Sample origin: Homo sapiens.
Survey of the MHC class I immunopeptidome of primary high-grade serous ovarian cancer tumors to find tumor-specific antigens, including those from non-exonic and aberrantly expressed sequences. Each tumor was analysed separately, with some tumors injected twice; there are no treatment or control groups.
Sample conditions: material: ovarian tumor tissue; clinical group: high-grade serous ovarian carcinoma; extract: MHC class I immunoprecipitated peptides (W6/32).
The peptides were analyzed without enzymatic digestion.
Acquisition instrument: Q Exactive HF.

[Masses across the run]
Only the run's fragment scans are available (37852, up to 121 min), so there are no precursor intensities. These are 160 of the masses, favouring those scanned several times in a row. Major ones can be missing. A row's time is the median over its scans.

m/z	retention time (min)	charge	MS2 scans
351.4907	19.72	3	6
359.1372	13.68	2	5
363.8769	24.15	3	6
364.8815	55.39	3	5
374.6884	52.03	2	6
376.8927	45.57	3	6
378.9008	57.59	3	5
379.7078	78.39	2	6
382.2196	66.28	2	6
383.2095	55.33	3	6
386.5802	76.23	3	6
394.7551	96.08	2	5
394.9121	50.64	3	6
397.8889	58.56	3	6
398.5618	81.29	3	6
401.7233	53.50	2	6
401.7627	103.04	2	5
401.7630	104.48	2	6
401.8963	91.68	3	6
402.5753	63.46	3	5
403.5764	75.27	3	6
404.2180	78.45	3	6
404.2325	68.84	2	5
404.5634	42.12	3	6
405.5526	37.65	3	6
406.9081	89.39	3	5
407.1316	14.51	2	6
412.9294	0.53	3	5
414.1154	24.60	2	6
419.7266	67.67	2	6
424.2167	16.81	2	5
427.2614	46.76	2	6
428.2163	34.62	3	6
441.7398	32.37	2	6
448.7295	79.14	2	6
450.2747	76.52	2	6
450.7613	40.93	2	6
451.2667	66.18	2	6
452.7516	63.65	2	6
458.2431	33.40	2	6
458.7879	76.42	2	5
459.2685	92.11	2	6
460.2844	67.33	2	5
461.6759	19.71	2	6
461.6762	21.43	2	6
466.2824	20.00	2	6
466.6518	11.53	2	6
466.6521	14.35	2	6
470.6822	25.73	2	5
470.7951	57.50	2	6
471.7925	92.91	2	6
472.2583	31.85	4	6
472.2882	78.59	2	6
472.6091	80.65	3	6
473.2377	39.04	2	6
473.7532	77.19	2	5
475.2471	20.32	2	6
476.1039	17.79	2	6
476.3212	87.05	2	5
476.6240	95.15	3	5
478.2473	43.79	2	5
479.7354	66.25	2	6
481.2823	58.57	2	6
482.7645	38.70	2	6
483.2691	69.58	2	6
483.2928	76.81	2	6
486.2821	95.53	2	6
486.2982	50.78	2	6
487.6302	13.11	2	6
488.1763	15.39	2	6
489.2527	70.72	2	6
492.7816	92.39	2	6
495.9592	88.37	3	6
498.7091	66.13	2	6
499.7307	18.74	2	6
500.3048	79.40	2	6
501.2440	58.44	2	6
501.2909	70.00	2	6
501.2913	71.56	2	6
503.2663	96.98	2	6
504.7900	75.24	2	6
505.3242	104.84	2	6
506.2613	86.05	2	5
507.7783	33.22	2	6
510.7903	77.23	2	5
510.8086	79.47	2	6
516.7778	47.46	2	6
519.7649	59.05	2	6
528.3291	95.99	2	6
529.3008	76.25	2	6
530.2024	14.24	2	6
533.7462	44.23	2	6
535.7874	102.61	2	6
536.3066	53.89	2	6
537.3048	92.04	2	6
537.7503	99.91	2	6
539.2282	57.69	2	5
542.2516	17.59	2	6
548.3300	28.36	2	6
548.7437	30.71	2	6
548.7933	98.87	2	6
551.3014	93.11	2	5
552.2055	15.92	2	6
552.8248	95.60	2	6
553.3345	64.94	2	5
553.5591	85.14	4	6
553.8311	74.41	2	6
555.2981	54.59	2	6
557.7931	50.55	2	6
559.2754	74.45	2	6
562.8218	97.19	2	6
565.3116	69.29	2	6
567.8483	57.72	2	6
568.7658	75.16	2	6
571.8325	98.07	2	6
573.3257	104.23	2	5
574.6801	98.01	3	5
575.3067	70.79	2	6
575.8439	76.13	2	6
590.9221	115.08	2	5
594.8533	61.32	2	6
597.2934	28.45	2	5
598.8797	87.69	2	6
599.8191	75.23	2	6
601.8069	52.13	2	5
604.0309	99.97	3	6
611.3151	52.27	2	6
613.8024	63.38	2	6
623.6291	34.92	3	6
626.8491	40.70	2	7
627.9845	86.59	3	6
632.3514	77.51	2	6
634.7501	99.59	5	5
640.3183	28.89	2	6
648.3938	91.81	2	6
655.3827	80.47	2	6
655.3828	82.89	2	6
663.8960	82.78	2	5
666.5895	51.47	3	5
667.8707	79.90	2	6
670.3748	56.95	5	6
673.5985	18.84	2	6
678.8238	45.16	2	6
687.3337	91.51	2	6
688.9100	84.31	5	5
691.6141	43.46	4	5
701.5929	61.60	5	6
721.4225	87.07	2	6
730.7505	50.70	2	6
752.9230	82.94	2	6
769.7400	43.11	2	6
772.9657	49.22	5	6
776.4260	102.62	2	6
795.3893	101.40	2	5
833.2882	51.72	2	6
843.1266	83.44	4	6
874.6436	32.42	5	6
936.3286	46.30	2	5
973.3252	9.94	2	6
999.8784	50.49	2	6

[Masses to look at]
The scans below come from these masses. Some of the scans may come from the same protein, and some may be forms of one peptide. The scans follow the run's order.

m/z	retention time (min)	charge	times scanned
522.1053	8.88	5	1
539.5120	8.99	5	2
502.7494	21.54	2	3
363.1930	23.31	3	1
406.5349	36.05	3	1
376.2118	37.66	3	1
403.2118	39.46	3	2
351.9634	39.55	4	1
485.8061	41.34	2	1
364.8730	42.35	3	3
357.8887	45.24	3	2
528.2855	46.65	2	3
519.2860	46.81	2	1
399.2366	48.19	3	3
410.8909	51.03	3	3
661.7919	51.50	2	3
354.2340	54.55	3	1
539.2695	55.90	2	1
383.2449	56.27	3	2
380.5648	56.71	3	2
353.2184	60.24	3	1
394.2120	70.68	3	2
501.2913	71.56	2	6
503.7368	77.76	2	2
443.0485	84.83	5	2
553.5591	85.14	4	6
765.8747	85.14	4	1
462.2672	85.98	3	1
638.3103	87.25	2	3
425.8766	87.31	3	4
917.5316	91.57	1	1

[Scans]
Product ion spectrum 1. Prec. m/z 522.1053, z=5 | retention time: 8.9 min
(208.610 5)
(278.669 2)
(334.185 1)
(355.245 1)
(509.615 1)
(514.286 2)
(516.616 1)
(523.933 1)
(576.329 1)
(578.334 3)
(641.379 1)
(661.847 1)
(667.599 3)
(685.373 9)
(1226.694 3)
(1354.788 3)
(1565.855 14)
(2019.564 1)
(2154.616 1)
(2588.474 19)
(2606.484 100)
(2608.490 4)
Interpreted peaks: 278.669 y4(2+), 685.373 y5 +E, 514.286 y8(2+) +VKD, 578.334 y9(2+) +K, 1226.694 y10 +A, 1354.788 y11 +K, 509.615 y13(3+) +GD, 355.245 b6(2+), 641.379 b18(3+), 334.185 y5-H2O(2+), 2606.484 precursor
Best candidate: PKRKAKGDAKGDKAKVKDEPQRR, fairly high
Protein: High mobility group nucleosome-binding domain-containing protein 4 (HMGN4, O00479)

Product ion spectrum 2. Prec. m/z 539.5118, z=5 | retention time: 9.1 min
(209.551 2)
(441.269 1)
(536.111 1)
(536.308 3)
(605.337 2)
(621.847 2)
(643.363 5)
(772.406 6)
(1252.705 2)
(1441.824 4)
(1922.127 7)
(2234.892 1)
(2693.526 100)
Relative to scan 1, the neutral mass is about 87.03 Da heavier. Moved by the same mass, divided by the ion's charge: that scan's y5 to 772.406 (y6 here), y9(2+) to 621.847 (y10(2+) here), y11 to 1441.824 (y12 here).
Interpreted peaks: 643.363 y5, 772.406 y6 +E, 621.847 y10(2+), 1441.824 y12 +KA, 441.269 b8(2+), 1252.705 b12, 1922.127 b18, 536.111 precursor-NH3(5+), 2693.526 precursor, 536.308 precursor-NH3(5+) isotope
Best candidate: PKRKAKGDAKGDKAKVKDEPQRRS, low
Protein: High mobility group nucleosome-binding domain-containing protein 4 (HMGN4, O00479), if the peptide is right

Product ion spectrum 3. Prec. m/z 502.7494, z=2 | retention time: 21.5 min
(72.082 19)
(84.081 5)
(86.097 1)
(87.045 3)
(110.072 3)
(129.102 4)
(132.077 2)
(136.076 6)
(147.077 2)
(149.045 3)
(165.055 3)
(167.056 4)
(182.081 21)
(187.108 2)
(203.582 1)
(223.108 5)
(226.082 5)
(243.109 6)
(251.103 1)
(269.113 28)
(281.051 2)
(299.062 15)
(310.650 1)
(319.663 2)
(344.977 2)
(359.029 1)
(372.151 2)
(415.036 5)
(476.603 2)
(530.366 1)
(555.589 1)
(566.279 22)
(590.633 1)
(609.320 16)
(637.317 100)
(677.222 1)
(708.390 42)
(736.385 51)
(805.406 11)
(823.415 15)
Interpreted peaks: 182.081 y1 +Y, 269.113 y2 +S, 566.279 b5, 637.317 b6 +A, 736.385 b7 +V, 823.415 b8 +S, 251.103 y2-H2O, 310.650 b6-NH3(2+), 805.406 b8-H2O, 609.320 a6, 708.390 a7, 187.108 internal-VS, 72.082 imm V, 110.072 imm H, 136.076 imm Y
Best candidate: HRGSQAVSY, high
Protein: IgGFc-binding protein (FCGBP, Q9Y6R7)

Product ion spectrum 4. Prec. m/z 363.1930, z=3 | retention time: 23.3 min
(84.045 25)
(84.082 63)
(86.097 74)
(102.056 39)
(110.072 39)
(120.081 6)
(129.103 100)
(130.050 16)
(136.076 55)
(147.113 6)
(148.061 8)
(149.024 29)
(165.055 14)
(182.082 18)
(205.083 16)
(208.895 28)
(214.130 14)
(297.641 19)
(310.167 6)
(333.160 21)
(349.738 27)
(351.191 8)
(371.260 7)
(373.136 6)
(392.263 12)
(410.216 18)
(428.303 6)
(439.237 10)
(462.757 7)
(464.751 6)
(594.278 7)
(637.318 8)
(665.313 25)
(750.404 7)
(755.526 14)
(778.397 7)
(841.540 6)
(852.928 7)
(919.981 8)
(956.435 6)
Interpreted peaks: 182.082 y1 +Y, 214.130 b2 +GR, 351.191 b3 +H, 594.278 b5 +EN, 297.641 b5(2+), 665.313 b6 +A, 333.160 b6(2+), 778.397 b7 +I, 637.318 a6, 750.404 a7, 84.045 imm E-H2O, 84.082 imm K-NH3, 86.097 imm L/I, 102.056 imm E, 110.072 imm H, 136.076 imm Y
Best candidate: GRHENAIKY, high
Protein: Calpain-1 catalytic subunit (CAPN1, P07384)

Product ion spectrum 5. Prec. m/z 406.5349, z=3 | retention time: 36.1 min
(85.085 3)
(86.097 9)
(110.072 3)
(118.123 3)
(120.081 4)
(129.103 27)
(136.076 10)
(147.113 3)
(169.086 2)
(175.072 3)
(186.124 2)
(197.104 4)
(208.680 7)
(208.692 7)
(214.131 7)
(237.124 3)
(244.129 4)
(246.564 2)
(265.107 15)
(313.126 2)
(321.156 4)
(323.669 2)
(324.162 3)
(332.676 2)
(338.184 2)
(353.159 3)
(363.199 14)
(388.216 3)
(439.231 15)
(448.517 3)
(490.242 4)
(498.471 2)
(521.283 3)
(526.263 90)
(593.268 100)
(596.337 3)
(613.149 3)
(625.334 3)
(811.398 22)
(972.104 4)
Interpreted peaks: 338.184 y2 +RY, 439.231 y3 +T, 526.263 y4 +S, 625.334 y5 +V, 214.131 b2 +GR, 593.268 b5 +YTD, 321.156 y2-NH3, 197.104 b2-NH3, 136.076 imm Y
Best candidate: GRYTDVSTRY, high
Protein: Thioredoxin-related transmembrane protein 2 (TMX2, Q9Y320)

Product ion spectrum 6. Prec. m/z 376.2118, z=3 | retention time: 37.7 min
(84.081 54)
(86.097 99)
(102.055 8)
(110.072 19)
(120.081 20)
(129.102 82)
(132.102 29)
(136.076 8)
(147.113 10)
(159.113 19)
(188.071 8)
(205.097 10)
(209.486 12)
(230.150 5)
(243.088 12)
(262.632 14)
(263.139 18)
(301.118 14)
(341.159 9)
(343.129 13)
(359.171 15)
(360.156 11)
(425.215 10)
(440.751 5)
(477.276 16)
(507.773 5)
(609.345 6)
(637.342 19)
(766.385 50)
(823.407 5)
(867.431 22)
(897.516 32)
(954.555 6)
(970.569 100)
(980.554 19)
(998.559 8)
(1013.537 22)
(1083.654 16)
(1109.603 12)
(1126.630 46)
Interpreted peaks: 132.102 y1 +L, 262.632 b4(2+), 637.342 b5 +L, 766.385 b6 +E, 867.431 b7 +T, 425.215 b7-H2O(2+), 609.345 a5, 1126.630 precursor, 84.081 imm K-NH3, 86.097 imm L/I, 102.055 imm E, 110.072 imm H
Best candidate: HRTELETKL, high
Protein: Keratin, type II cytoskeletal 80 (KRT80, Q6KB66) (or a close relative), a common contaminant

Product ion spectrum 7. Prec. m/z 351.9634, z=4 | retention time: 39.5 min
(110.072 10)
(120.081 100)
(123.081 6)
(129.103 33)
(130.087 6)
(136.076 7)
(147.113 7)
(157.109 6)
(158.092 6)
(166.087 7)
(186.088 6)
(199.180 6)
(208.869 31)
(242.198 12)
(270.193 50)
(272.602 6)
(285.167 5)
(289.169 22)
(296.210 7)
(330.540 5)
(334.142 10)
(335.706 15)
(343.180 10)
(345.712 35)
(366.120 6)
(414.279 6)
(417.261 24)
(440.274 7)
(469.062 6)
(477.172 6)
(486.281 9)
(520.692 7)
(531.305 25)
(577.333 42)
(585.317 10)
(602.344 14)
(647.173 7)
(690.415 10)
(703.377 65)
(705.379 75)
Interpreted peaks: 147.113 y1 +K, 440.274 y3 +RH, 577.333 y4 +H, 289.169 y4(2+), 690.415 y5 +I, 345.712 y5(2+), 270.193 b2 +RL, 417.261 b3 +F, 531.305 b4 +N, 602.344 b5 +A, 129.103 y1-H2O, 130.087 y1-NH3, 486.281 y8-NH3(2+), 585.317 b5-NH3, 242.198 a2, 158.092 internal-NA-CO, 186.088 internal-NA, 110.072 imm H, 120.081 imm F
Best candidate: RLFNAIIHRHK, high
Protein: Plectin (PLEC, Q15149)

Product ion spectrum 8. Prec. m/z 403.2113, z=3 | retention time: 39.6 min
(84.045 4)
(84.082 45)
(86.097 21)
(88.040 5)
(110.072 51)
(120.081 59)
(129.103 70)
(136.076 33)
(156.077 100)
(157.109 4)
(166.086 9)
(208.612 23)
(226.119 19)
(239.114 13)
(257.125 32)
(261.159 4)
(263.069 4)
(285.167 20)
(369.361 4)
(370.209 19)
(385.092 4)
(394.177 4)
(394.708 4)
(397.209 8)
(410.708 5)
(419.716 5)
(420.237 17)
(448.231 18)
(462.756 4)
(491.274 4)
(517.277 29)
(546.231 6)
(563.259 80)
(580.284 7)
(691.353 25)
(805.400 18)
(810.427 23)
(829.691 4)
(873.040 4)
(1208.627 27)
Interpreted peaks: 156.077 y1 +H, 257.125 y2 +T, 370.209 y3 +L, 517.277 y4 +F, 285.167 b2 +RQ, 448.231 b3 +Y, 563.259 b4 +D, 691.353 b5 +K, 419.716 b6(2+) +F, 239.114 y2-H2O, 546.231 b4-NH3, 410.708 b6-H2O(2+), 420.237 a3, 397.209 precursor-H2O(3+), 261.159 internal-FL, 84.045 imm Q-NH3, 84.082 imm K-NH3, 86.097 imm L/I, 88.040 imm D, 110.072 imm H, 120.081 imm F, 136.076 imm Y
Best candidate: RQYDKFLTH, high
Protein: F-box only protein 33 (FBXO33, Q7Z6M2)

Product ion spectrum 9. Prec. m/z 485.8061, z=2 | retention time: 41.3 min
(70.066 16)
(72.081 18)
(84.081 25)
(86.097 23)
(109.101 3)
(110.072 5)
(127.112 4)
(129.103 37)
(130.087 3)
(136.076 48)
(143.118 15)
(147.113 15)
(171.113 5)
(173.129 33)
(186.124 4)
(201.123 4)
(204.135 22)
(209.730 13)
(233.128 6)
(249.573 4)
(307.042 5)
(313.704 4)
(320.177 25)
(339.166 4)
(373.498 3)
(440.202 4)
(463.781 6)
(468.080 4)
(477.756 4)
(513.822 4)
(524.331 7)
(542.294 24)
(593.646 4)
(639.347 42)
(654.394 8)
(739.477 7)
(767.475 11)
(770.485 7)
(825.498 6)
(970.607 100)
Interpreted peaks: 147.113 y1 +K, 204.135 y2 +G, 770.485 y7, 201.123 b2 +TV, 654.394 b6, 767.475 b7 +L, 129.103 y1-H2O, 130.087 y1-NH3, 186.124 y2-H2O, 173.129 a2, 970.607 precursor, 70.066 imm P, 72.081 imm V, 84.081 imm K-NH3, 86.097 imm L/I
Best candidate: TVLRPSLGK, high
Protein: Wee1-like protein kinase 2 (WEE2, P0C1S8)

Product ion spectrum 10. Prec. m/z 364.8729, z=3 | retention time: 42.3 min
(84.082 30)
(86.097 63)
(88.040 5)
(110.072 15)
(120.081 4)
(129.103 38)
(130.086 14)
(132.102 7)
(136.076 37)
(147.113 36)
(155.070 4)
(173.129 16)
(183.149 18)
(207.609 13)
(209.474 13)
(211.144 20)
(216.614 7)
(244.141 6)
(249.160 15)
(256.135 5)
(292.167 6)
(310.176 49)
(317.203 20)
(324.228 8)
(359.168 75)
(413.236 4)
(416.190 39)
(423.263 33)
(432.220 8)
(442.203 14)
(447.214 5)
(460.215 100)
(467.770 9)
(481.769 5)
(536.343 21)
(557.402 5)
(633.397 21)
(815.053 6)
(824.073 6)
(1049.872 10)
Interpreted peaks: 147.113 y1 +K, 310.176 y2 +Y, 423.263 y3 +I, 536.343 y4 +L, 633.397 y5 +P, 317.203 y5(2+), 244.141 b2 +RS, 359.168 b3 +D, 460.215 b4 +T, 129.103 y1-H2O, 130.086 y1-NH3, 292.167 y2-H2O, 442.203 b4-H2O, 432.220 a4, 183.149 internal-PL-CO, 211.144 internal-PL, 324.228 internal-PLI, 84.082 imm K-NH3, 86.097 imm L/I, 88.040 imm D, 136.076 imm Y
Best candidate: RSDTPLIYK, high
Protein: Isoleucine--tRNA ligase, cytoplasmic (IARS1, P41252)

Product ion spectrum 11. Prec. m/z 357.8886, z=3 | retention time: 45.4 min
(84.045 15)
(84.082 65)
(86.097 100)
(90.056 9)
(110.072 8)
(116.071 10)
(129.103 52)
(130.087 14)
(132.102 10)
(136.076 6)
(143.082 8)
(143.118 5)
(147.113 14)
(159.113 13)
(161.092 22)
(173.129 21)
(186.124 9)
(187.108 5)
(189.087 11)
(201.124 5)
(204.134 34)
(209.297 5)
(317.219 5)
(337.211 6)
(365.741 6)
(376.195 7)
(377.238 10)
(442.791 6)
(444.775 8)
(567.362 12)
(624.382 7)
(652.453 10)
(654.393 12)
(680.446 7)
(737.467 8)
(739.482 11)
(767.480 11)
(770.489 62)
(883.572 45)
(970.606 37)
Against scan 9, this peptide measures about 101.05 Da heavier. Recurring here: scan 9's b2, b6 and b7.
Interpreted peaks: 970.606 y9, 201.124 b2 +TV, 567.362 b5 +LRP, 654.393 b6 +S, 767.480 b7 +L, 116.071 y2-NH3(2+), 173.129 a2, 739.482 a7, 84.082 imm K-NH3, 86.097 imm L/I
Best candidate: TVLRPSLGKT, medium; or KKQQLLATAA, very low
More than one peptide fits the precursor and some of the fragments.
Protein: Wee1-like protein kinase 2 (WEE2, P0C1S8), if the peptide is right

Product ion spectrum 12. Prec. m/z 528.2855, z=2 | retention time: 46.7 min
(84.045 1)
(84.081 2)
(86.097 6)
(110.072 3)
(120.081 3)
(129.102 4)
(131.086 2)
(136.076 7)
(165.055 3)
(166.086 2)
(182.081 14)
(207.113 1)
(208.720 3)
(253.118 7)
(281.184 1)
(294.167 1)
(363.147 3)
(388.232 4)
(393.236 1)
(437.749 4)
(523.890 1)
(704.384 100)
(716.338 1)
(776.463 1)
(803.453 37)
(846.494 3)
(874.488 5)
Interpreted peaks: 182.081 y1 +Y, 253.118 y2 +A, 294.167 b2 +HR, 393.236 b3 +V, 704.384 b6 +PVD, 803.453 b7 +V, 874.488 b8 +A, 437.749 b8(2+), 846.494 a8, 110.072 imm H, 136.076 imm Y
Best candidate: HRVPVDVAY, high
Protein: Plectin (PLEC, Q15149) (or a close relative)

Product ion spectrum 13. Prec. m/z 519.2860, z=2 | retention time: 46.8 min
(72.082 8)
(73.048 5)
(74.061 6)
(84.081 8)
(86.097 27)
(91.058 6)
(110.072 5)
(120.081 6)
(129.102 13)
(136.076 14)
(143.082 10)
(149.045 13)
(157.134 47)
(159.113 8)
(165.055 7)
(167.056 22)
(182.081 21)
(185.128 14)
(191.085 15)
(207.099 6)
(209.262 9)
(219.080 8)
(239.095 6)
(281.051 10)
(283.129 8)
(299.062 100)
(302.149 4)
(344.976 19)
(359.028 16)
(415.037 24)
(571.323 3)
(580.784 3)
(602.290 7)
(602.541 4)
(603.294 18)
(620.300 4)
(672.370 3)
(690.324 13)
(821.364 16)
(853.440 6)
Interpreted peaks: 182.081 y1 +Y, 283.129 y2 +T, 853.440 y7, 185.128 b2 +AI, 157.134 a2, 74.061 imm T, 84.081 imm K-NH3, 86.097 imm L/I, 136.076 imm Y
Best candidate: AINSKQLTY, low
Protein: Protein tyrosine phosphatase type IVA 3 (PTP4A3, O75365), if the peptide is right

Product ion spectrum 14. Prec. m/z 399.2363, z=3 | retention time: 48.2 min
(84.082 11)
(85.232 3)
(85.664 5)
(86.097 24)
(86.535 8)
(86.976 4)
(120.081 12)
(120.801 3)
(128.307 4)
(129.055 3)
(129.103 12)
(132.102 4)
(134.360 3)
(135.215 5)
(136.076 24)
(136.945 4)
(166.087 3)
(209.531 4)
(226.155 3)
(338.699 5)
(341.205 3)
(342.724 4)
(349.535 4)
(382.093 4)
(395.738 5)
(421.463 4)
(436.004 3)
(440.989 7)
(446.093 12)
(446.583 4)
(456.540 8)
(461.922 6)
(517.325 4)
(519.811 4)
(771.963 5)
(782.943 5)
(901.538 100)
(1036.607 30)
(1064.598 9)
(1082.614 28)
Interpreted peaks: 132.102 y1 +I, 338.699 b5(2+), 901.538 b7 +PK, 1064.598 b8 +Y, 1036.607 a8, 226.155 internal-PK, 84.082 imm K-NH3, 86.097 imm L/I, 136.076 imm Y
Best candidate: RRYLSPKYI, low
Protein: Eukaryotic initiation factor 4A-I (EIF4A1, P60842), if the peptide is right

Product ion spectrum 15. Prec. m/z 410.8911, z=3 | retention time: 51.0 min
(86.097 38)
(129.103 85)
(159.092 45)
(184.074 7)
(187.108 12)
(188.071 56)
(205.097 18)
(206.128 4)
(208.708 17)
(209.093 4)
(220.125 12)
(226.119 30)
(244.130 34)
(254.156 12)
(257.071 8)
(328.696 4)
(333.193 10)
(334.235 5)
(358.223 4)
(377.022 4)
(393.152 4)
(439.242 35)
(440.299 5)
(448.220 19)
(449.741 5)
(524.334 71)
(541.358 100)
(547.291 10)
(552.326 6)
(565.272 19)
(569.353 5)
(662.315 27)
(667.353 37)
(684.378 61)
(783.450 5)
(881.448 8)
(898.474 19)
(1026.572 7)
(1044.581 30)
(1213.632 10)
Interpreted peaks: 205.097 y1 +W, 333.193 y2 +K, 448.220 y3 +D, 547.291 y4 +V, 662.315 y5 +D, 569.353 b5, 684.378 b6 +D, 783.450 b7 +V, 898.474 b8 +D, 449.741 b8(2+), 1026.572 b9 +K, 439.242 b4-NH3, 220.125 b4-NH3(2+), 552.326 b5-NH3, 667.353 b6-NH3, 881.448 b8-NH3, 541.358 a5, 244.130 internal-DK, 86.097 imm L/I, 159.092 imm W
Best candidate: KRNGIDVDKW, high
Protein: Deoxynucleoside triphosphate triphosphohydrolase SAMHD1 (SAMHD1, Q9Y3Z3)

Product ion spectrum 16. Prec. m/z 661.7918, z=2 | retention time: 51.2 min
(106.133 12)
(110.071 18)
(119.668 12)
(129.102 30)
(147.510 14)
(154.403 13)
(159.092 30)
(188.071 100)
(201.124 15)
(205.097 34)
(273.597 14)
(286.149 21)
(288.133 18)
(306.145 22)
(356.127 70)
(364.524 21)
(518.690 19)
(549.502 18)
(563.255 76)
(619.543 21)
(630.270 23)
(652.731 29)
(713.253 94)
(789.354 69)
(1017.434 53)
Interpreted peaks: 205.097 y1 +W, 306.145 y2 +T, 286.149 b2 +ER, 563.255 b4 +YN, 789.354 b6 +PE, 1017.434 b8 +NN, 288.133 y2-H2O, 159.092 imm W
Best candidate: ERYNPENNTW, high
Protein: Influenza virus NS1A-binding protein (IVNS1ABP, Q9Y6Y0)

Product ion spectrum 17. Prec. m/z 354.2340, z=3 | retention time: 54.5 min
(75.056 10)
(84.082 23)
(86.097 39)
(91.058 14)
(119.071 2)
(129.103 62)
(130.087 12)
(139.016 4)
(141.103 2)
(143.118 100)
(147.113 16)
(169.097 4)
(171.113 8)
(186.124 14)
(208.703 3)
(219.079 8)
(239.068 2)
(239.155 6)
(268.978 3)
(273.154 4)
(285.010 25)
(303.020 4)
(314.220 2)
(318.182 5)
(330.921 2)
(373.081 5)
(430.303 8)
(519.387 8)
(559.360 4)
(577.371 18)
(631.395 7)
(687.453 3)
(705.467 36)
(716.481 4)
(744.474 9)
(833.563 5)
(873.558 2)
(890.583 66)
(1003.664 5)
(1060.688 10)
Interpreted peaks: 147.113 y1 +K, 430.303 y4 +GLL, 577.371 y5 +F, 705.467 y6 +K, 833.563 y7 +K, 890.583 y8 +G, 1003.664 y9 +I, 171.113 b2 +GI, 631.395 b6, 129.103 y1-H2O, 130.087 y1-NH3, 873.558 y8-NH3, 143.118 a2, 1060.688 precursor, 186.124 internal-GK, 314.220 internal-GKK, 318.182 internal-FGL, 84.082 imm K-NH3, 86.097 imm L/I
Best candidate: GIGKKFGLLK, high
Protein: Adipogenesis regulatory factor (ADIRF, Q15847)

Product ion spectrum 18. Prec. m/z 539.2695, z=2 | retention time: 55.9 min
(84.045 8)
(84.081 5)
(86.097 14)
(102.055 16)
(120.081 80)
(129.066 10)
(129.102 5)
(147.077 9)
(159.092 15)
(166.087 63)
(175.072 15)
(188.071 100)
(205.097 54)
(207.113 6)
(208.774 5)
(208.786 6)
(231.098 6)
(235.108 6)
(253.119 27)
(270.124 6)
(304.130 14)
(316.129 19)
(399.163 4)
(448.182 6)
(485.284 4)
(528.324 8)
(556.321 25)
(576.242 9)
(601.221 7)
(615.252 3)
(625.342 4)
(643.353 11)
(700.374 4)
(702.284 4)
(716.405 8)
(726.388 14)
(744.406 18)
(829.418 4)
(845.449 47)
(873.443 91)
Interpreted peaks: 205.097 y1 +W, 485.284 b4, 556.321 b5 +A, 643.353 b6 +S, 744.406 b7 +T, 873.443 b8 +E, 316.129 y2-H2O, 625.342 b6-H2O, 726.388 b7-H2O, 528.324 a5, 716.405 a7, 845.449 a8, 84.045 imm E-H2O, 86.097 imm L/I, 102.055 imm E, 159.092 imm W
Best candidate: SRQLASTEW, high
Protein: Dolichyl-diphosphooligosaccharide--protein glycosyltransferase subunit KCP2 (KRTCAP2, Q8N6L1)

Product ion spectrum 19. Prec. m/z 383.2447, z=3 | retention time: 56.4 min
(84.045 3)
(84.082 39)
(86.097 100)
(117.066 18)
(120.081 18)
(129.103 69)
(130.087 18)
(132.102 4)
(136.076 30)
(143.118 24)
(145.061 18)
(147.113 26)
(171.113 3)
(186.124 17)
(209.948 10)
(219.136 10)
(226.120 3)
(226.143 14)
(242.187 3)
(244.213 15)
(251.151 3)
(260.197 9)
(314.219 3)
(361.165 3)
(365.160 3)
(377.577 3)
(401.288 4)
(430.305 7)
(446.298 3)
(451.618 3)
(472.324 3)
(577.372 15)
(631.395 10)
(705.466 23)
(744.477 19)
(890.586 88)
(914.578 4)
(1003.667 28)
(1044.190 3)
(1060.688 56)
Compared with scan 17, this peptide measures about 87.03 Da heavier. The peaks in common include scan 17's y1, y4, y5, y6, y8 and y9.
Interpreted peaks: 147.113 y1 +K, 260.197 y2 +L, 430.305 y4 +GL, 577.372 y5 +F, 705.466 y6 +K, 890.586 y8 +GK, 1003.667 y9 +I, 1060.688 y10 +G, 145.061 b2 +SG, 129.103 y1-H2O, 130.087 y1-NH3, 242.187 y2-H2O, 117.066 a2, 143.118 internal-GI-CO, 171.113 internal-GI, 186.124 internal-GK, 314.219 internal-GKK, 84.082 imm K-NH3, 86.097 imm L/I, 120.081 imm F
Best candidate: SGIGKKFGLLK, high
Protein: Adipogenesis regulatory factor (ADIRF, Q15847)

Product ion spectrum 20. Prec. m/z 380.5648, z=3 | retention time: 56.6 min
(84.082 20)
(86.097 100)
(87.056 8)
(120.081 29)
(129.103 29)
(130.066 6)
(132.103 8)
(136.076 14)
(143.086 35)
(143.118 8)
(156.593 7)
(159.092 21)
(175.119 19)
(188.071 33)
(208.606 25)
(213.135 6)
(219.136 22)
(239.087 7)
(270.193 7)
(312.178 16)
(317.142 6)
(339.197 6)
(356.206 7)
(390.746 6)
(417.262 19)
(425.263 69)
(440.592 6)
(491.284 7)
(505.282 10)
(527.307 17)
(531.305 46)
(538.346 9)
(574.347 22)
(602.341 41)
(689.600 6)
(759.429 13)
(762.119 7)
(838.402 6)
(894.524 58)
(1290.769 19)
Against scan 7, this peptide measures about 265.15 Da lighter. Recurring here: scan 7's b2, b3, b4 and b5. Shifted by that mass, divided by the ion's charge: scan 7's y3 to 175.119 (y1 here), y4 to 312.178 (y2 here), y4(2+) to 156.593 (y2(2+) here), y5 to 425.263 (y3 here), y5(2+) to 213.135 (y3(2+) here).
Interpreted peaks: 175.119 y1 +R, 312.178 y2 +H, 156.593 y2(2+), 425.263 y3 +I, 213.135 y3(2+), 538.346 y4 +I, 270.193 b2 +RL, 417.262 b3 +F, 531.305 b4 +N, 602.341 b5 +A, 574.347 a5, 86.097 imm L/I, 87.056 imm N, 120.081 imm F
Best candidate: RLFNAIIHR, high
Protein: Plectin (PLEC, Q15149)

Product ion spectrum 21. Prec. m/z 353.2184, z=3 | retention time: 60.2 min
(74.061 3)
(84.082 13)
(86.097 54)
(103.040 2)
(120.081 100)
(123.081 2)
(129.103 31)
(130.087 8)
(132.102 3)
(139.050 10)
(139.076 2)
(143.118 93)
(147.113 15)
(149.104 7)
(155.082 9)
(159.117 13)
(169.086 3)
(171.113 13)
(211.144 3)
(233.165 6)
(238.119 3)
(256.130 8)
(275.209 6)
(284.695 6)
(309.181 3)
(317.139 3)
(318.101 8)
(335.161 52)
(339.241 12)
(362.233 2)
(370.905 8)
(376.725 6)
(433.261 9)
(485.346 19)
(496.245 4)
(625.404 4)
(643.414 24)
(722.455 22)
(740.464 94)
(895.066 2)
Interpreted peaks: 147.113 y1 +K, 74.061 y1(2+), 275.209 y2 +K, 485.346 y4 +PL, 643.414 y6 +GT, 740.464 y7 +P, 171.113 b2 +GI, 129.103 y1-H2O, 130.087 y1-NH3, 284.695 y5-H2O(2+), 625.404 y6-H2O, 722.455 y7-H2O, 143.118 a2, 155.082 internal-PG, 211.144 internal-PL, 238.119 internal-PGT-H2O, 256.130 internal-PGT, 339.241 internal-PLK, 84.082 imm K-NH3, 86.097 imm L/I, 120.081 imm F
Best candidate: GIFPGTPLKK, high
Protein: Proline and serine-rich protein 1 (PROSER1, Q86XN7)

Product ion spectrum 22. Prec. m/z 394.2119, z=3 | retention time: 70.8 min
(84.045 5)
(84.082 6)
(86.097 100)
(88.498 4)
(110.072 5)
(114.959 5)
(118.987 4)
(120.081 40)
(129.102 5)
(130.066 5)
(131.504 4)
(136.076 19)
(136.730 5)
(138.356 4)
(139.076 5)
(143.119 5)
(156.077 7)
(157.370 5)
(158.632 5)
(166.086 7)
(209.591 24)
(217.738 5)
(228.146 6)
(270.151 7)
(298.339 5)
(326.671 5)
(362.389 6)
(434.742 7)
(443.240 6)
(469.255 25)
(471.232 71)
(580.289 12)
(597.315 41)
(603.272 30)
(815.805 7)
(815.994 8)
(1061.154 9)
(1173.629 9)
Interpreted peaks: 166.086 y1 +F, 469.255 y3 +RF, 597.315 y4 +Q, 228.146 b2 +AR, 471.232 b4 +EN, 434.742 b7(2+) +IQR, 580.289 y4-NH3, 443.240 a4, 84.045 imm E-H2O, 86.097 imm L/I, 120.081 imm F
Best candidate: ARENIQRFF, high
Protein: Serum amyloid A-1 protein (SAA1, P0DJI8)

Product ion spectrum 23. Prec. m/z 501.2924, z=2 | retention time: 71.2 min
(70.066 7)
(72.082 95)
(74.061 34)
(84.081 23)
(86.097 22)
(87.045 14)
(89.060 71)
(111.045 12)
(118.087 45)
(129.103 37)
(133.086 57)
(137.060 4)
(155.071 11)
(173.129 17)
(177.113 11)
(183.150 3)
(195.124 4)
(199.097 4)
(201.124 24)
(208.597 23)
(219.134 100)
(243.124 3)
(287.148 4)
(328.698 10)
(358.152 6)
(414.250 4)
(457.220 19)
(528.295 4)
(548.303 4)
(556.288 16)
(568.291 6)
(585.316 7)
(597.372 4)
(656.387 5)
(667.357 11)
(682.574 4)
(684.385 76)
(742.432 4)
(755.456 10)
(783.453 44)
Interpreted peaks: 118.087 y1 +V, 219.134 y2 +T, 414.250 b3 +KVW, 585.316 b5 +GN, 684.385 b6 +V, 783.453 b7 +V, 201.124 y2-H2O, 568.291 b5-NH3, 667.357 b6-NH3, 656.387 a6, 755.456 a7, 358.152 internal-WGN, 457.220 internal-VWGN, 72.082 imm V, 74.061 imm T, 84.081 imm K-NH3
Best candidate: KVWGNVVTV, high
Protein: Heterogeneous nuclear ribonucleoprotein R (HNRNPR, O43390)

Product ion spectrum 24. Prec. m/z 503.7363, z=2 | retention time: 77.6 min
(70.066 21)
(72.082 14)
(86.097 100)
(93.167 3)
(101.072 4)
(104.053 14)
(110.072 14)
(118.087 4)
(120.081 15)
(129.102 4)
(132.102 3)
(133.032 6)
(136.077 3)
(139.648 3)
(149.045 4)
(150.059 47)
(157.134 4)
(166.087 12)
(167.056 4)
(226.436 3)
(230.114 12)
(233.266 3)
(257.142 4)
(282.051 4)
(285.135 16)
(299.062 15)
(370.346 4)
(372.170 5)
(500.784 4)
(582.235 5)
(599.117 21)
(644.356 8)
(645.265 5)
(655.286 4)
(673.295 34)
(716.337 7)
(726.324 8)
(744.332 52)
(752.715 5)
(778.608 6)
Interpreted peaks: 150.059 y1 +M, 285.135 b2 +HF, 372.170 b3 +S, 673.295 b6 +VSD, 744.332 b7 +A, 655.286 b6-H2O, 726.324 b7-H2O, 257.142 a2, 716.337 a7, 72.082 imm V, 86.097 imm L/I, 104.053 imm M, 110.072 imm H, 120.081 imm F
Best candidate: HFSVSDALM, high
Protein: Death-inducer obliterator 1 (DIDO1, Q9BTC0)

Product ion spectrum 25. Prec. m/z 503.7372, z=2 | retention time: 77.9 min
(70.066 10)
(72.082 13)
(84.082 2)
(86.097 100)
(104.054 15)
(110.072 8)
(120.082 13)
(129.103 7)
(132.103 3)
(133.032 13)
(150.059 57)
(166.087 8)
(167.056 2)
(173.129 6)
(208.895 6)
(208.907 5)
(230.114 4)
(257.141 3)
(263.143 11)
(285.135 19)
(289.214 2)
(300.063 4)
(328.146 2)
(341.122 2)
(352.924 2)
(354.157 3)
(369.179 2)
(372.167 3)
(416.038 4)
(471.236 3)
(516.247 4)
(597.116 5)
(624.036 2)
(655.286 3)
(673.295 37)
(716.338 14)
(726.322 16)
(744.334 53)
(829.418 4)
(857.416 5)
Same precursor as scan 24 and at about the same time. Shared peaks include that scan's b2, b3, b6, b7 and y1.
Interpreted peaks: 150.059 y1 +M, 263.143 y2 +L, 285.135 b2 +HF, 372.167 b3 +S, 471.236 b4 +V, 673.295 b6 +SD, 744.334 b7 +A, 857.416 b8 +L, 354.157 b3-H2O, 655.286 b6-H2O, 328.146 b6-H2O(2+), 726.322 b7-H2O, 257.141 a2, 716.338 a7, 829.418 a8, 72.082 imm V, 86.097 imm L/I, 104.054 imm M, 110.072 imm H, 120.082 imm F
Best candidate: HFSVSDALM, high
Protein: Death-inducer obliterator 1 (DIDO1, Q9BTC0)

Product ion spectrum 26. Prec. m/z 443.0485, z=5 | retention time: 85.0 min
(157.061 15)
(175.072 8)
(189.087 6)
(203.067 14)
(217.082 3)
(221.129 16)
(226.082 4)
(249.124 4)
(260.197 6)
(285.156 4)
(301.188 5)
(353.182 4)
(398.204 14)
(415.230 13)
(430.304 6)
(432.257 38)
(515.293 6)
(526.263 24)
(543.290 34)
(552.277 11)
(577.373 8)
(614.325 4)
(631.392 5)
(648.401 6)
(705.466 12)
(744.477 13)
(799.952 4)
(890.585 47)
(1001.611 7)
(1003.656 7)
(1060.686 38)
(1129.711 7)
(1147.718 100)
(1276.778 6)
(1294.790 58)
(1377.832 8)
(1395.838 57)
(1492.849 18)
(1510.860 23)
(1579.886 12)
Relative to scan 19, this peptide measures about 1063.49 Da heavier. Recurring here: that scan's y2, y4, y5, y6, y8 and y10.
Interpreted peaks: 260.197 y2 +LK, 430.304 y4 +GL, 577.373 y5 +F, 705.466 y6 +K, 890.585 y8 +GK, 1060.686 y10 +GI, 1147.718 y11 +S, 1294.790 y12 +F, 1395.838 y13 +T, 1510.860 y14 +D, 301.188 b3 +KTA, 415.230 b4 +N, 543.290 b5 +Q, 614.325 b6 +A, 1129.711 y11-H2O, 1276.778 y12-H2O, 1377.832 y13-H2O, 1492.849 y14-H2O, 1579.886 y15-H2O, 398.204 b4-NH3, 526.263 b5-NH3, 515.293 a5, 175.072 internal-SD-CO, 189.087 internal-DT-CO, 203.067 internal-SD, 217.082 internal-DT, 221.129 internal-TF-CO, 249.124 internal-TF
Best candidate: KTANQASDTFSGIGKKFGLLK, high
Protein: Adipogenesis regulatory factor (ADIRF, Q15847)

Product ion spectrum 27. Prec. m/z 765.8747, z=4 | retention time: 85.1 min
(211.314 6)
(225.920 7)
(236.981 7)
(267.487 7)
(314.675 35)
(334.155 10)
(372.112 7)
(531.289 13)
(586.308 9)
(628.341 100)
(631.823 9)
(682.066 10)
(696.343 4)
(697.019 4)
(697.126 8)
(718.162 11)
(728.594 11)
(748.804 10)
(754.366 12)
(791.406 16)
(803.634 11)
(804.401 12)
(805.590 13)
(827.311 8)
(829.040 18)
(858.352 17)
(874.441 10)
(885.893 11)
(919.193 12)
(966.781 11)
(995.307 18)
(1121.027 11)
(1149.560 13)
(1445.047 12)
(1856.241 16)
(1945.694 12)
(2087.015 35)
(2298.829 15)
Interpreted peaks: no assignments
Best candidate: none found

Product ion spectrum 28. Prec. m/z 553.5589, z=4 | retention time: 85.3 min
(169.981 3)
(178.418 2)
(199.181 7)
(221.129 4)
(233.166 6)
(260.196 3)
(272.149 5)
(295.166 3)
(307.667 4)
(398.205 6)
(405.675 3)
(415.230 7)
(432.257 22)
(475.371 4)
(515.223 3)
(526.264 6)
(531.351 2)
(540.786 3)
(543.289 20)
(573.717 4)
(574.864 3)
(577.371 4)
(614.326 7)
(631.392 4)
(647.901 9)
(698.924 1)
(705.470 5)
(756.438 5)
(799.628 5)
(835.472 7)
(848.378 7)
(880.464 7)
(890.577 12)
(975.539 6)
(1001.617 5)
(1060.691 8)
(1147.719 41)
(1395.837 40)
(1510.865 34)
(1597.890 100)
Same neutral mass as scan 26, in a different charge state and at about the same time. Shared peaks include scan 26's y2, y5, y6, y8, y10, y11, y13 and y14.
Interpreted peaks: 260.196 y2 +LK, 577.371 y5 +FGL, 705.470 y6 +K, 890.577 y8 +GK, 1060.691 y10 +GI, 1147.719 y11 +S, 647.901 y12(2+) +F, 1395.837 y13 +T, 1510.865 y14 +D, 1597.890 y15 +S, 415.230 b4, 543.289 b5 +Q, 272.149 b5(2+), 614.326 b6 +A, 307.667 b6(2+), 398.205 b4-NH3, 526.264 b5-NH3
Best candidate: KTANQASDTFSGIGKKFGLLK, high
Protein: Adipogenesis regulatory factor (ADIRF, Q15847)

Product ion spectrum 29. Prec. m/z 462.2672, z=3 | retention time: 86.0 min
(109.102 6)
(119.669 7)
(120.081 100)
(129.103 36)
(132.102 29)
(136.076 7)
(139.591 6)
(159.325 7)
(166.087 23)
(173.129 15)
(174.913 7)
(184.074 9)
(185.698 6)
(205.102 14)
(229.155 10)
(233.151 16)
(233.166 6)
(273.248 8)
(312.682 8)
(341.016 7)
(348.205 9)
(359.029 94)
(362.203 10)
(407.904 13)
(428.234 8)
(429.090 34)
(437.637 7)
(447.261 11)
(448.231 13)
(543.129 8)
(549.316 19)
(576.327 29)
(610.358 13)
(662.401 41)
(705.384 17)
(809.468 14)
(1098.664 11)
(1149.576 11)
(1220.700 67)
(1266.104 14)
Interpreted peaks: 166.087 y1 +F, 549.316 y4 +RIN, 662.401 y5 +I, 809.468 y6 +F, 448.231 b4, 576.327 b5 +K, 362.203 b6(2+) +F, 610.358 b10(2+), 705.384 b6-H2O, 120.081 imm F
Best candidate: SRFGKFIRINF, high
Protein: Myosin-9 (MYH9, P35579) (or a close relative)

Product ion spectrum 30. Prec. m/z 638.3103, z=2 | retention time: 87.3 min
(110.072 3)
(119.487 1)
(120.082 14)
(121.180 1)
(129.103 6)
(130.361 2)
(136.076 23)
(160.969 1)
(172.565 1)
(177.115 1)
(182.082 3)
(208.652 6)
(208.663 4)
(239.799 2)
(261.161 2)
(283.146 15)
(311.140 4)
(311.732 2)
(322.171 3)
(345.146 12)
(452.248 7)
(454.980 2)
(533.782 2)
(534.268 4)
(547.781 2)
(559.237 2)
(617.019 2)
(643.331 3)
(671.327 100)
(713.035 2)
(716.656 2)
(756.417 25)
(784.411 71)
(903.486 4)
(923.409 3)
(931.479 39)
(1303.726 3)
Interpreted peaks: 182.082 y1 +Y, 345.146 y2 +Y, 534.268 b4, 671.327 b5 +H, 784.411 b6 +I, 931.479 b7 +F, 547.781 b8(2+) +Y, 643.331 a5, 756.417 a6, 903.486 a7, 261.161 internal-IF, 283.146 internal-FY-CO, 311.140 internal-FY, 110.072 imm H, 120.082 imm F, 136.076 imm Y
Best candidate: ERTFHIFYY, high
Protein: Myosin-9 (MYH9, P35579) (or a close relative)

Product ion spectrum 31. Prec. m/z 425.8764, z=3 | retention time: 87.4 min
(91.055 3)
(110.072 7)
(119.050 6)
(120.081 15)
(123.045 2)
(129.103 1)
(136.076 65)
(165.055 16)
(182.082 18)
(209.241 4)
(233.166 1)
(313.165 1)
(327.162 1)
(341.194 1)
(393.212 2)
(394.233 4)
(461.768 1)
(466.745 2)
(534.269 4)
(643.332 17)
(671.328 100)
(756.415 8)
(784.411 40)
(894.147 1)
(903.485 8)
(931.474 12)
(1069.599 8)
The same neutral mass as scan 30, at another charge and at about the same time. The peaks in common include scan 30's b4, b5, b6, b7 and y1.
Interpreted peaks: 182.082 y1 +Y, 534.269 b4, 671.328 b5 +H, 784.411 b6 +I, 931.474 b7 +F, 327.162 b5-H2O(2+), 643.332 a5, 756.415 a6, 903.485 a7, 110.072 imm H, 120.081 imm F, 136.076 imm Y
Best candidate: ERTFHIFYY, high
Protein: Myosin-9 (MYH9, P35579) (or a close relative)

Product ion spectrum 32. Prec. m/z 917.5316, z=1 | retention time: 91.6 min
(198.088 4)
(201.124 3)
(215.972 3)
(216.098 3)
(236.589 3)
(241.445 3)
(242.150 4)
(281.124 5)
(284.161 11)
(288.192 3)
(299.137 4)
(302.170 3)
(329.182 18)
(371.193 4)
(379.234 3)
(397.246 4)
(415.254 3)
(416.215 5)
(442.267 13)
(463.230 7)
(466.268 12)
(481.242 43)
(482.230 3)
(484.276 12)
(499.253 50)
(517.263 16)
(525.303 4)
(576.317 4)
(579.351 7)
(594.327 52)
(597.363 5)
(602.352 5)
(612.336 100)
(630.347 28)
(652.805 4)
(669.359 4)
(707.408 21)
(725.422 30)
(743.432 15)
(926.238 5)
Interpreted peaks: 288.192 y3 +LGV, 201.124 b2 +SL, 329.182 b3 +Q, 416.215 b4 +S, 517.263 b5 +T, 630.347 b6 +I, 743.432 b7 +L, 499.253 b5-H2O, 612.336 b6-H2O, 725.422 b7-H2O, 602.352 a6, 198.088 internal-QS-H2O, 216.098 internal-QS, 242.150 internal-LQ, 284.161 internal-STI-H2O, 302.170 internal-STI, 415.254 internal-STIL
Best candidate: SLQSTILGV, high
Protein: Lon protease homolog 2, peroxisomal (LONP2, Q86WA8)

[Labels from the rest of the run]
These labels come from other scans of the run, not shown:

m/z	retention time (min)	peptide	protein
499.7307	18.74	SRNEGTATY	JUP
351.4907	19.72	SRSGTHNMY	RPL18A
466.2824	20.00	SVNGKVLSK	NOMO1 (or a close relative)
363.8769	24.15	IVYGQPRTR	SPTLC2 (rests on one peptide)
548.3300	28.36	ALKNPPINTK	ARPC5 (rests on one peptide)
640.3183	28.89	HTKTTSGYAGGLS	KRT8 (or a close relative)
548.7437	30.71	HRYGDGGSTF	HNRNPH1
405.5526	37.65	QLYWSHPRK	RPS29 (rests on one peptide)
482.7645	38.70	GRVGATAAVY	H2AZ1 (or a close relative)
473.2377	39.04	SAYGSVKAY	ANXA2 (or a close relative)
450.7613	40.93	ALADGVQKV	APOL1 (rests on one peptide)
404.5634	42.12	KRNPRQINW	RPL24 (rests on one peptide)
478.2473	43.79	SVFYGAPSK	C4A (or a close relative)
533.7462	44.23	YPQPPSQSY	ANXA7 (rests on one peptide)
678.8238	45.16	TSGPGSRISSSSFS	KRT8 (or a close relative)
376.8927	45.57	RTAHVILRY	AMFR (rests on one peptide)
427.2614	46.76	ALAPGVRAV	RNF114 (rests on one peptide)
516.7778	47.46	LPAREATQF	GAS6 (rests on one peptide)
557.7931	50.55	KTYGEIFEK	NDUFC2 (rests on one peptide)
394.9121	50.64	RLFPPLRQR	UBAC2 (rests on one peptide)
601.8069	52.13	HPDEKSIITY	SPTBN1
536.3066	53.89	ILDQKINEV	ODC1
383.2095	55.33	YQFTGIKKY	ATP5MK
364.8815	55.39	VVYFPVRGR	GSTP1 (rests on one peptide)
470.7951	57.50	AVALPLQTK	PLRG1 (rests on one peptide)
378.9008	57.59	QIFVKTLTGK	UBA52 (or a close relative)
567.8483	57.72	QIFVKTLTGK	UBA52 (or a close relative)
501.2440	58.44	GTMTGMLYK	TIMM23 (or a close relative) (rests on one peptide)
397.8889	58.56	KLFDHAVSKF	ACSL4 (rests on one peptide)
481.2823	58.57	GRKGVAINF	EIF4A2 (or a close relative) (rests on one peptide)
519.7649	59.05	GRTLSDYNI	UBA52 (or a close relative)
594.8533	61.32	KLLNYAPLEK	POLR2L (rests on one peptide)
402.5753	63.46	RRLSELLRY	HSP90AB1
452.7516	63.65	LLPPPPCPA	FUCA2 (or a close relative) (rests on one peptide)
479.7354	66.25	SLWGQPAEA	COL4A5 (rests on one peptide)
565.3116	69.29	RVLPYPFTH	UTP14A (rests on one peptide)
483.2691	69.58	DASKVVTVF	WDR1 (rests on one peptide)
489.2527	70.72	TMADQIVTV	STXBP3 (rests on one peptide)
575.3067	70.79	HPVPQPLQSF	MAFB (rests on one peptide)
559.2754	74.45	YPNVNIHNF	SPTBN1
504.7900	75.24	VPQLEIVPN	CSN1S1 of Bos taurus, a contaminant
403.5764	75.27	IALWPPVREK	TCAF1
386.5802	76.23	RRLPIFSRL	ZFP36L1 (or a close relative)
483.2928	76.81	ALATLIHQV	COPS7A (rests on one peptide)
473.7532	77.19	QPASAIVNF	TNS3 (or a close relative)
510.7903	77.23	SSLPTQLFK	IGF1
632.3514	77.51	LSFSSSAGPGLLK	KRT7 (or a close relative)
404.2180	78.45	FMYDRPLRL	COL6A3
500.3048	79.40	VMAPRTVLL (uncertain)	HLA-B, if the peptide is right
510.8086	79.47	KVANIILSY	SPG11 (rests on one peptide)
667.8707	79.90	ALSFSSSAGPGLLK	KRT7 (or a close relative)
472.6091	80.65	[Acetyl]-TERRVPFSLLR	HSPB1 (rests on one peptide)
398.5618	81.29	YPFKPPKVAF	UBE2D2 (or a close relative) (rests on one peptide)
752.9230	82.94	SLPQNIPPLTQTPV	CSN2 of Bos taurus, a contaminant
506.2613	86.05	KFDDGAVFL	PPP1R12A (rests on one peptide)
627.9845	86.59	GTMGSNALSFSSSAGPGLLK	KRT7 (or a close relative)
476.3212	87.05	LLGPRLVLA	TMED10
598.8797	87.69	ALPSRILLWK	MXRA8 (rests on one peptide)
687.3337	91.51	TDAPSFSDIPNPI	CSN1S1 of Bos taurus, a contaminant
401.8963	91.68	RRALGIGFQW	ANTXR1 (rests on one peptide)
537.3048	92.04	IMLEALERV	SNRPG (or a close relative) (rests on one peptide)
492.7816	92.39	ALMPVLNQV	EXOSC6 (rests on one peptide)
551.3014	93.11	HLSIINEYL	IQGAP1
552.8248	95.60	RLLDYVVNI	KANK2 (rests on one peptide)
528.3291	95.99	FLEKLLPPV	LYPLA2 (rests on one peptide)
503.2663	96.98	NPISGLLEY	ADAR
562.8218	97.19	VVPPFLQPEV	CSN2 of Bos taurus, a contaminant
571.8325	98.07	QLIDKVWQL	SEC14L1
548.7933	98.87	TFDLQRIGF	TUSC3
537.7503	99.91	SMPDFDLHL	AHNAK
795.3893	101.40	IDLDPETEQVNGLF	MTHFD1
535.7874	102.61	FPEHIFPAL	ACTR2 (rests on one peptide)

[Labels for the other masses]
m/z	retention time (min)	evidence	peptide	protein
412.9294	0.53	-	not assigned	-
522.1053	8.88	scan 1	PKRKAKGDAKGDKAKVKDEPQRR	HMGN4
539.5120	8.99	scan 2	PKRKAKGDAKGDKAKVKDEPQRRS (uncertain)	HMGN4, if the peptide is right
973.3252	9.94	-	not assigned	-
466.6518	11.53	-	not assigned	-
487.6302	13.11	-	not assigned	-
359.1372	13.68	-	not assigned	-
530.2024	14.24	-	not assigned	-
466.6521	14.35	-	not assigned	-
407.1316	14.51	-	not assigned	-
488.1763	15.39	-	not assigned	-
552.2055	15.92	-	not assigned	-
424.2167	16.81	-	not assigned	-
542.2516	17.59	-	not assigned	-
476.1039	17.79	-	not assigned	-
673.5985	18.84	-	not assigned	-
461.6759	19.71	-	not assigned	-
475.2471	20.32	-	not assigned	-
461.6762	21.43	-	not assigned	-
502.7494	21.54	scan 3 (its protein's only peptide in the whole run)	HRGSQAVSY	FCGBP (rests on one peptide)
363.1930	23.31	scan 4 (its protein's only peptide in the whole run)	GRHENAIKY	CAPN1 (rests on one peptide)
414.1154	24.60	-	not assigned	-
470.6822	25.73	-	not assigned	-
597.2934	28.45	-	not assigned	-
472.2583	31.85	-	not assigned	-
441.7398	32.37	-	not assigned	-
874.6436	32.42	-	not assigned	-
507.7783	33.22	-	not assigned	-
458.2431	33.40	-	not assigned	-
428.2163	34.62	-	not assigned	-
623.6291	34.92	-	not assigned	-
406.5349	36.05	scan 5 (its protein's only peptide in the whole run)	GRYTDVSTRY	TMX2 (rests on one peptide)
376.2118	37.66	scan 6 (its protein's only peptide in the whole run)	HRTELETKL	KRT80 (or a close relative), a contaminant (rests on one peptide)
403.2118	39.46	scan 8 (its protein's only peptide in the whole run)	RQYDKFLTH	FBXO33 (rests on one peptide)
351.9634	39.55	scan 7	RLFNAIIHRHK	PLEC
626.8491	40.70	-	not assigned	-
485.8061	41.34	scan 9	TVLRPSLGK	WEE2
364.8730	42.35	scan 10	RSDTPLIYK	IARS1
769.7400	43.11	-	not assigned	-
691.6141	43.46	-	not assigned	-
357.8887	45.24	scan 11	TVLRPSLGKT (uncertain)	WEE2, if the peptide is right
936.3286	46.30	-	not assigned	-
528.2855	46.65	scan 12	HRVPVDVAY	PLEC (or a close relative)
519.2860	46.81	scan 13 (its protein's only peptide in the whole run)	AINSKQLTY (uncertain)	PTP4A3, if the peptide is right (rests on one peptide)
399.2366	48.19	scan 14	RRYLSPKYI (only a guess)	EIF4A1, if the peptide is right
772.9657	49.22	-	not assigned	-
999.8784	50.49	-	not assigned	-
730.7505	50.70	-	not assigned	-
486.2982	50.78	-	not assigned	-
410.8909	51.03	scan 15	KRNGIDVDKW	SAMHD1
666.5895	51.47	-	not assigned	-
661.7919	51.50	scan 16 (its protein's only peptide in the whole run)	ERYNPENNTW	IVNS1ABP (rests on one peptide)
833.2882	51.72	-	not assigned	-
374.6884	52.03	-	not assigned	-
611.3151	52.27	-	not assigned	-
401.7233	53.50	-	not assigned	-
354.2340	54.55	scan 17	GIGKKFGLLK	ADIRF
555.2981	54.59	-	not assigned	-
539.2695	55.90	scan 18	SRQLASTEW	KRTCAP2
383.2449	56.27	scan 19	SGIGKKFGLLK	ADIRF
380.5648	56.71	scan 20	RLFNAIIHR	PLEC
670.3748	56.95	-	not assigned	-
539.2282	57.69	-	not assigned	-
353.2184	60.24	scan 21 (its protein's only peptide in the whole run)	GIFPGTPLKK	PROSER1 (rests on one peptide)
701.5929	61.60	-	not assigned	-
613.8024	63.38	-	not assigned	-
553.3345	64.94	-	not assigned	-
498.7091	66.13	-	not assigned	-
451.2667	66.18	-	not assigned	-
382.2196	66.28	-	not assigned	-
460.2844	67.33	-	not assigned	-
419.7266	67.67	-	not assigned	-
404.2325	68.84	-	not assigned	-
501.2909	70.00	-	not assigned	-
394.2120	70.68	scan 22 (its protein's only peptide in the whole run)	ARENIQRFF	SAA1 (rests on one peptide)
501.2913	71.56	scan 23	KVWGNVVTV	HNRNPR
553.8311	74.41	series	likely a PEG-type polymer or detergent, in a series 44.026 Da apart in neutral mass	-
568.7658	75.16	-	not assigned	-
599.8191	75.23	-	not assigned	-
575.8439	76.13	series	likely a PEG-type polymer or detergent, in a series 44.026 Da apart in neutral mass	-
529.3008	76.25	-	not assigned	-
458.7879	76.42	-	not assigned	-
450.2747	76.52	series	likely a PEG-type polymer or detergent, in a series 44.026 Da apart in neutral mass	-
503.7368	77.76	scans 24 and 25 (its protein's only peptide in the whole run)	HFSVSDALM	DIDO1 (rests on one peptide)
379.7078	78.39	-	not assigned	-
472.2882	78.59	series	likely a PEG-type polymer or detergent, in a series 44.026 Da apart in neutral mass	-
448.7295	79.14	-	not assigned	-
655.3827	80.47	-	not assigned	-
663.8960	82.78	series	likely a PEG-type polymer or detergent, in a series 44.026 Da apart in neutral mass	-
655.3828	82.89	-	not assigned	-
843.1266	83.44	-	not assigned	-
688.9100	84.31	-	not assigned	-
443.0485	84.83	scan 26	KTANQASDTFSGIGKKFGLLK	ADIRF
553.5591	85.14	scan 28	KTANQASDTFSGIGKKFGLLK	ADIRF
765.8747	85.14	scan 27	not assigned	-
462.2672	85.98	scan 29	SRFGKFIRINF	MYH9 (or a close relative)
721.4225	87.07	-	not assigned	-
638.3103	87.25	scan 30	ERTFHIFYY	MYH9 (or a close relative)
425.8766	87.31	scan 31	ERTFHIFYY	MYH9 (or a close relative)
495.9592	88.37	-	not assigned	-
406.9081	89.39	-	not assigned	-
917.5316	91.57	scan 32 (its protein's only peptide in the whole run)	SLQSTILGV	LONP2 (rests on one peptide)
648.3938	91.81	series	likely a PEG-type polymer or detergent, in a series 44.026 Da apart in neutral mass	-
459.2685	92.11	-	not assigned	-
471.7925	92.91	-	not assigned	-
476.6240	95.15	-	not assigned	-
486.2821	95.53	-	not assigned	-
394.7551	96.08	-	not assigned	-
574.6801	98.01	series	likely a PEG-type polymer or detergent, in a series 44.026 Da apart in neutral mass	-
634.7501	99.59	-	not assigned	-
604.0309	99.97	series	likely a PEG-type polymer or detergent, in a series 44.026 Da apart in neutral mass	-
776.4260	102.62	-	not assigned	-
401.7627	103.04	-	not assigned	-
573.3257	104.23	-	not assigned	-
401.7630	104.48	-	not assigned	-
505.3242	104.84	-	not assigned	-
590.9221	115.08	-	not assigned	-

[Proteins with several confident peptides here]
- Scans 7, 12 and 20: 3 peptides of Plectin (PLEC, Q15149). These scans cover residues 328-338 and 2959-2967 of its 4684 residues. 1 of the peptides could also come from a close relative.
- Scans 17, 19, 26 and 28: 3 peptides of Adipogenesis regulatory factor (ADIRF, Q15847). These scans cover residues 56-76 of its 76 residues.
- Scans 29, 30 and 31: 2 peptides of Myosin-9 (MYH9, P35579). These scans cover residues 233-243 and 271-279 of its 1960 residues. Each could also come from a close relative.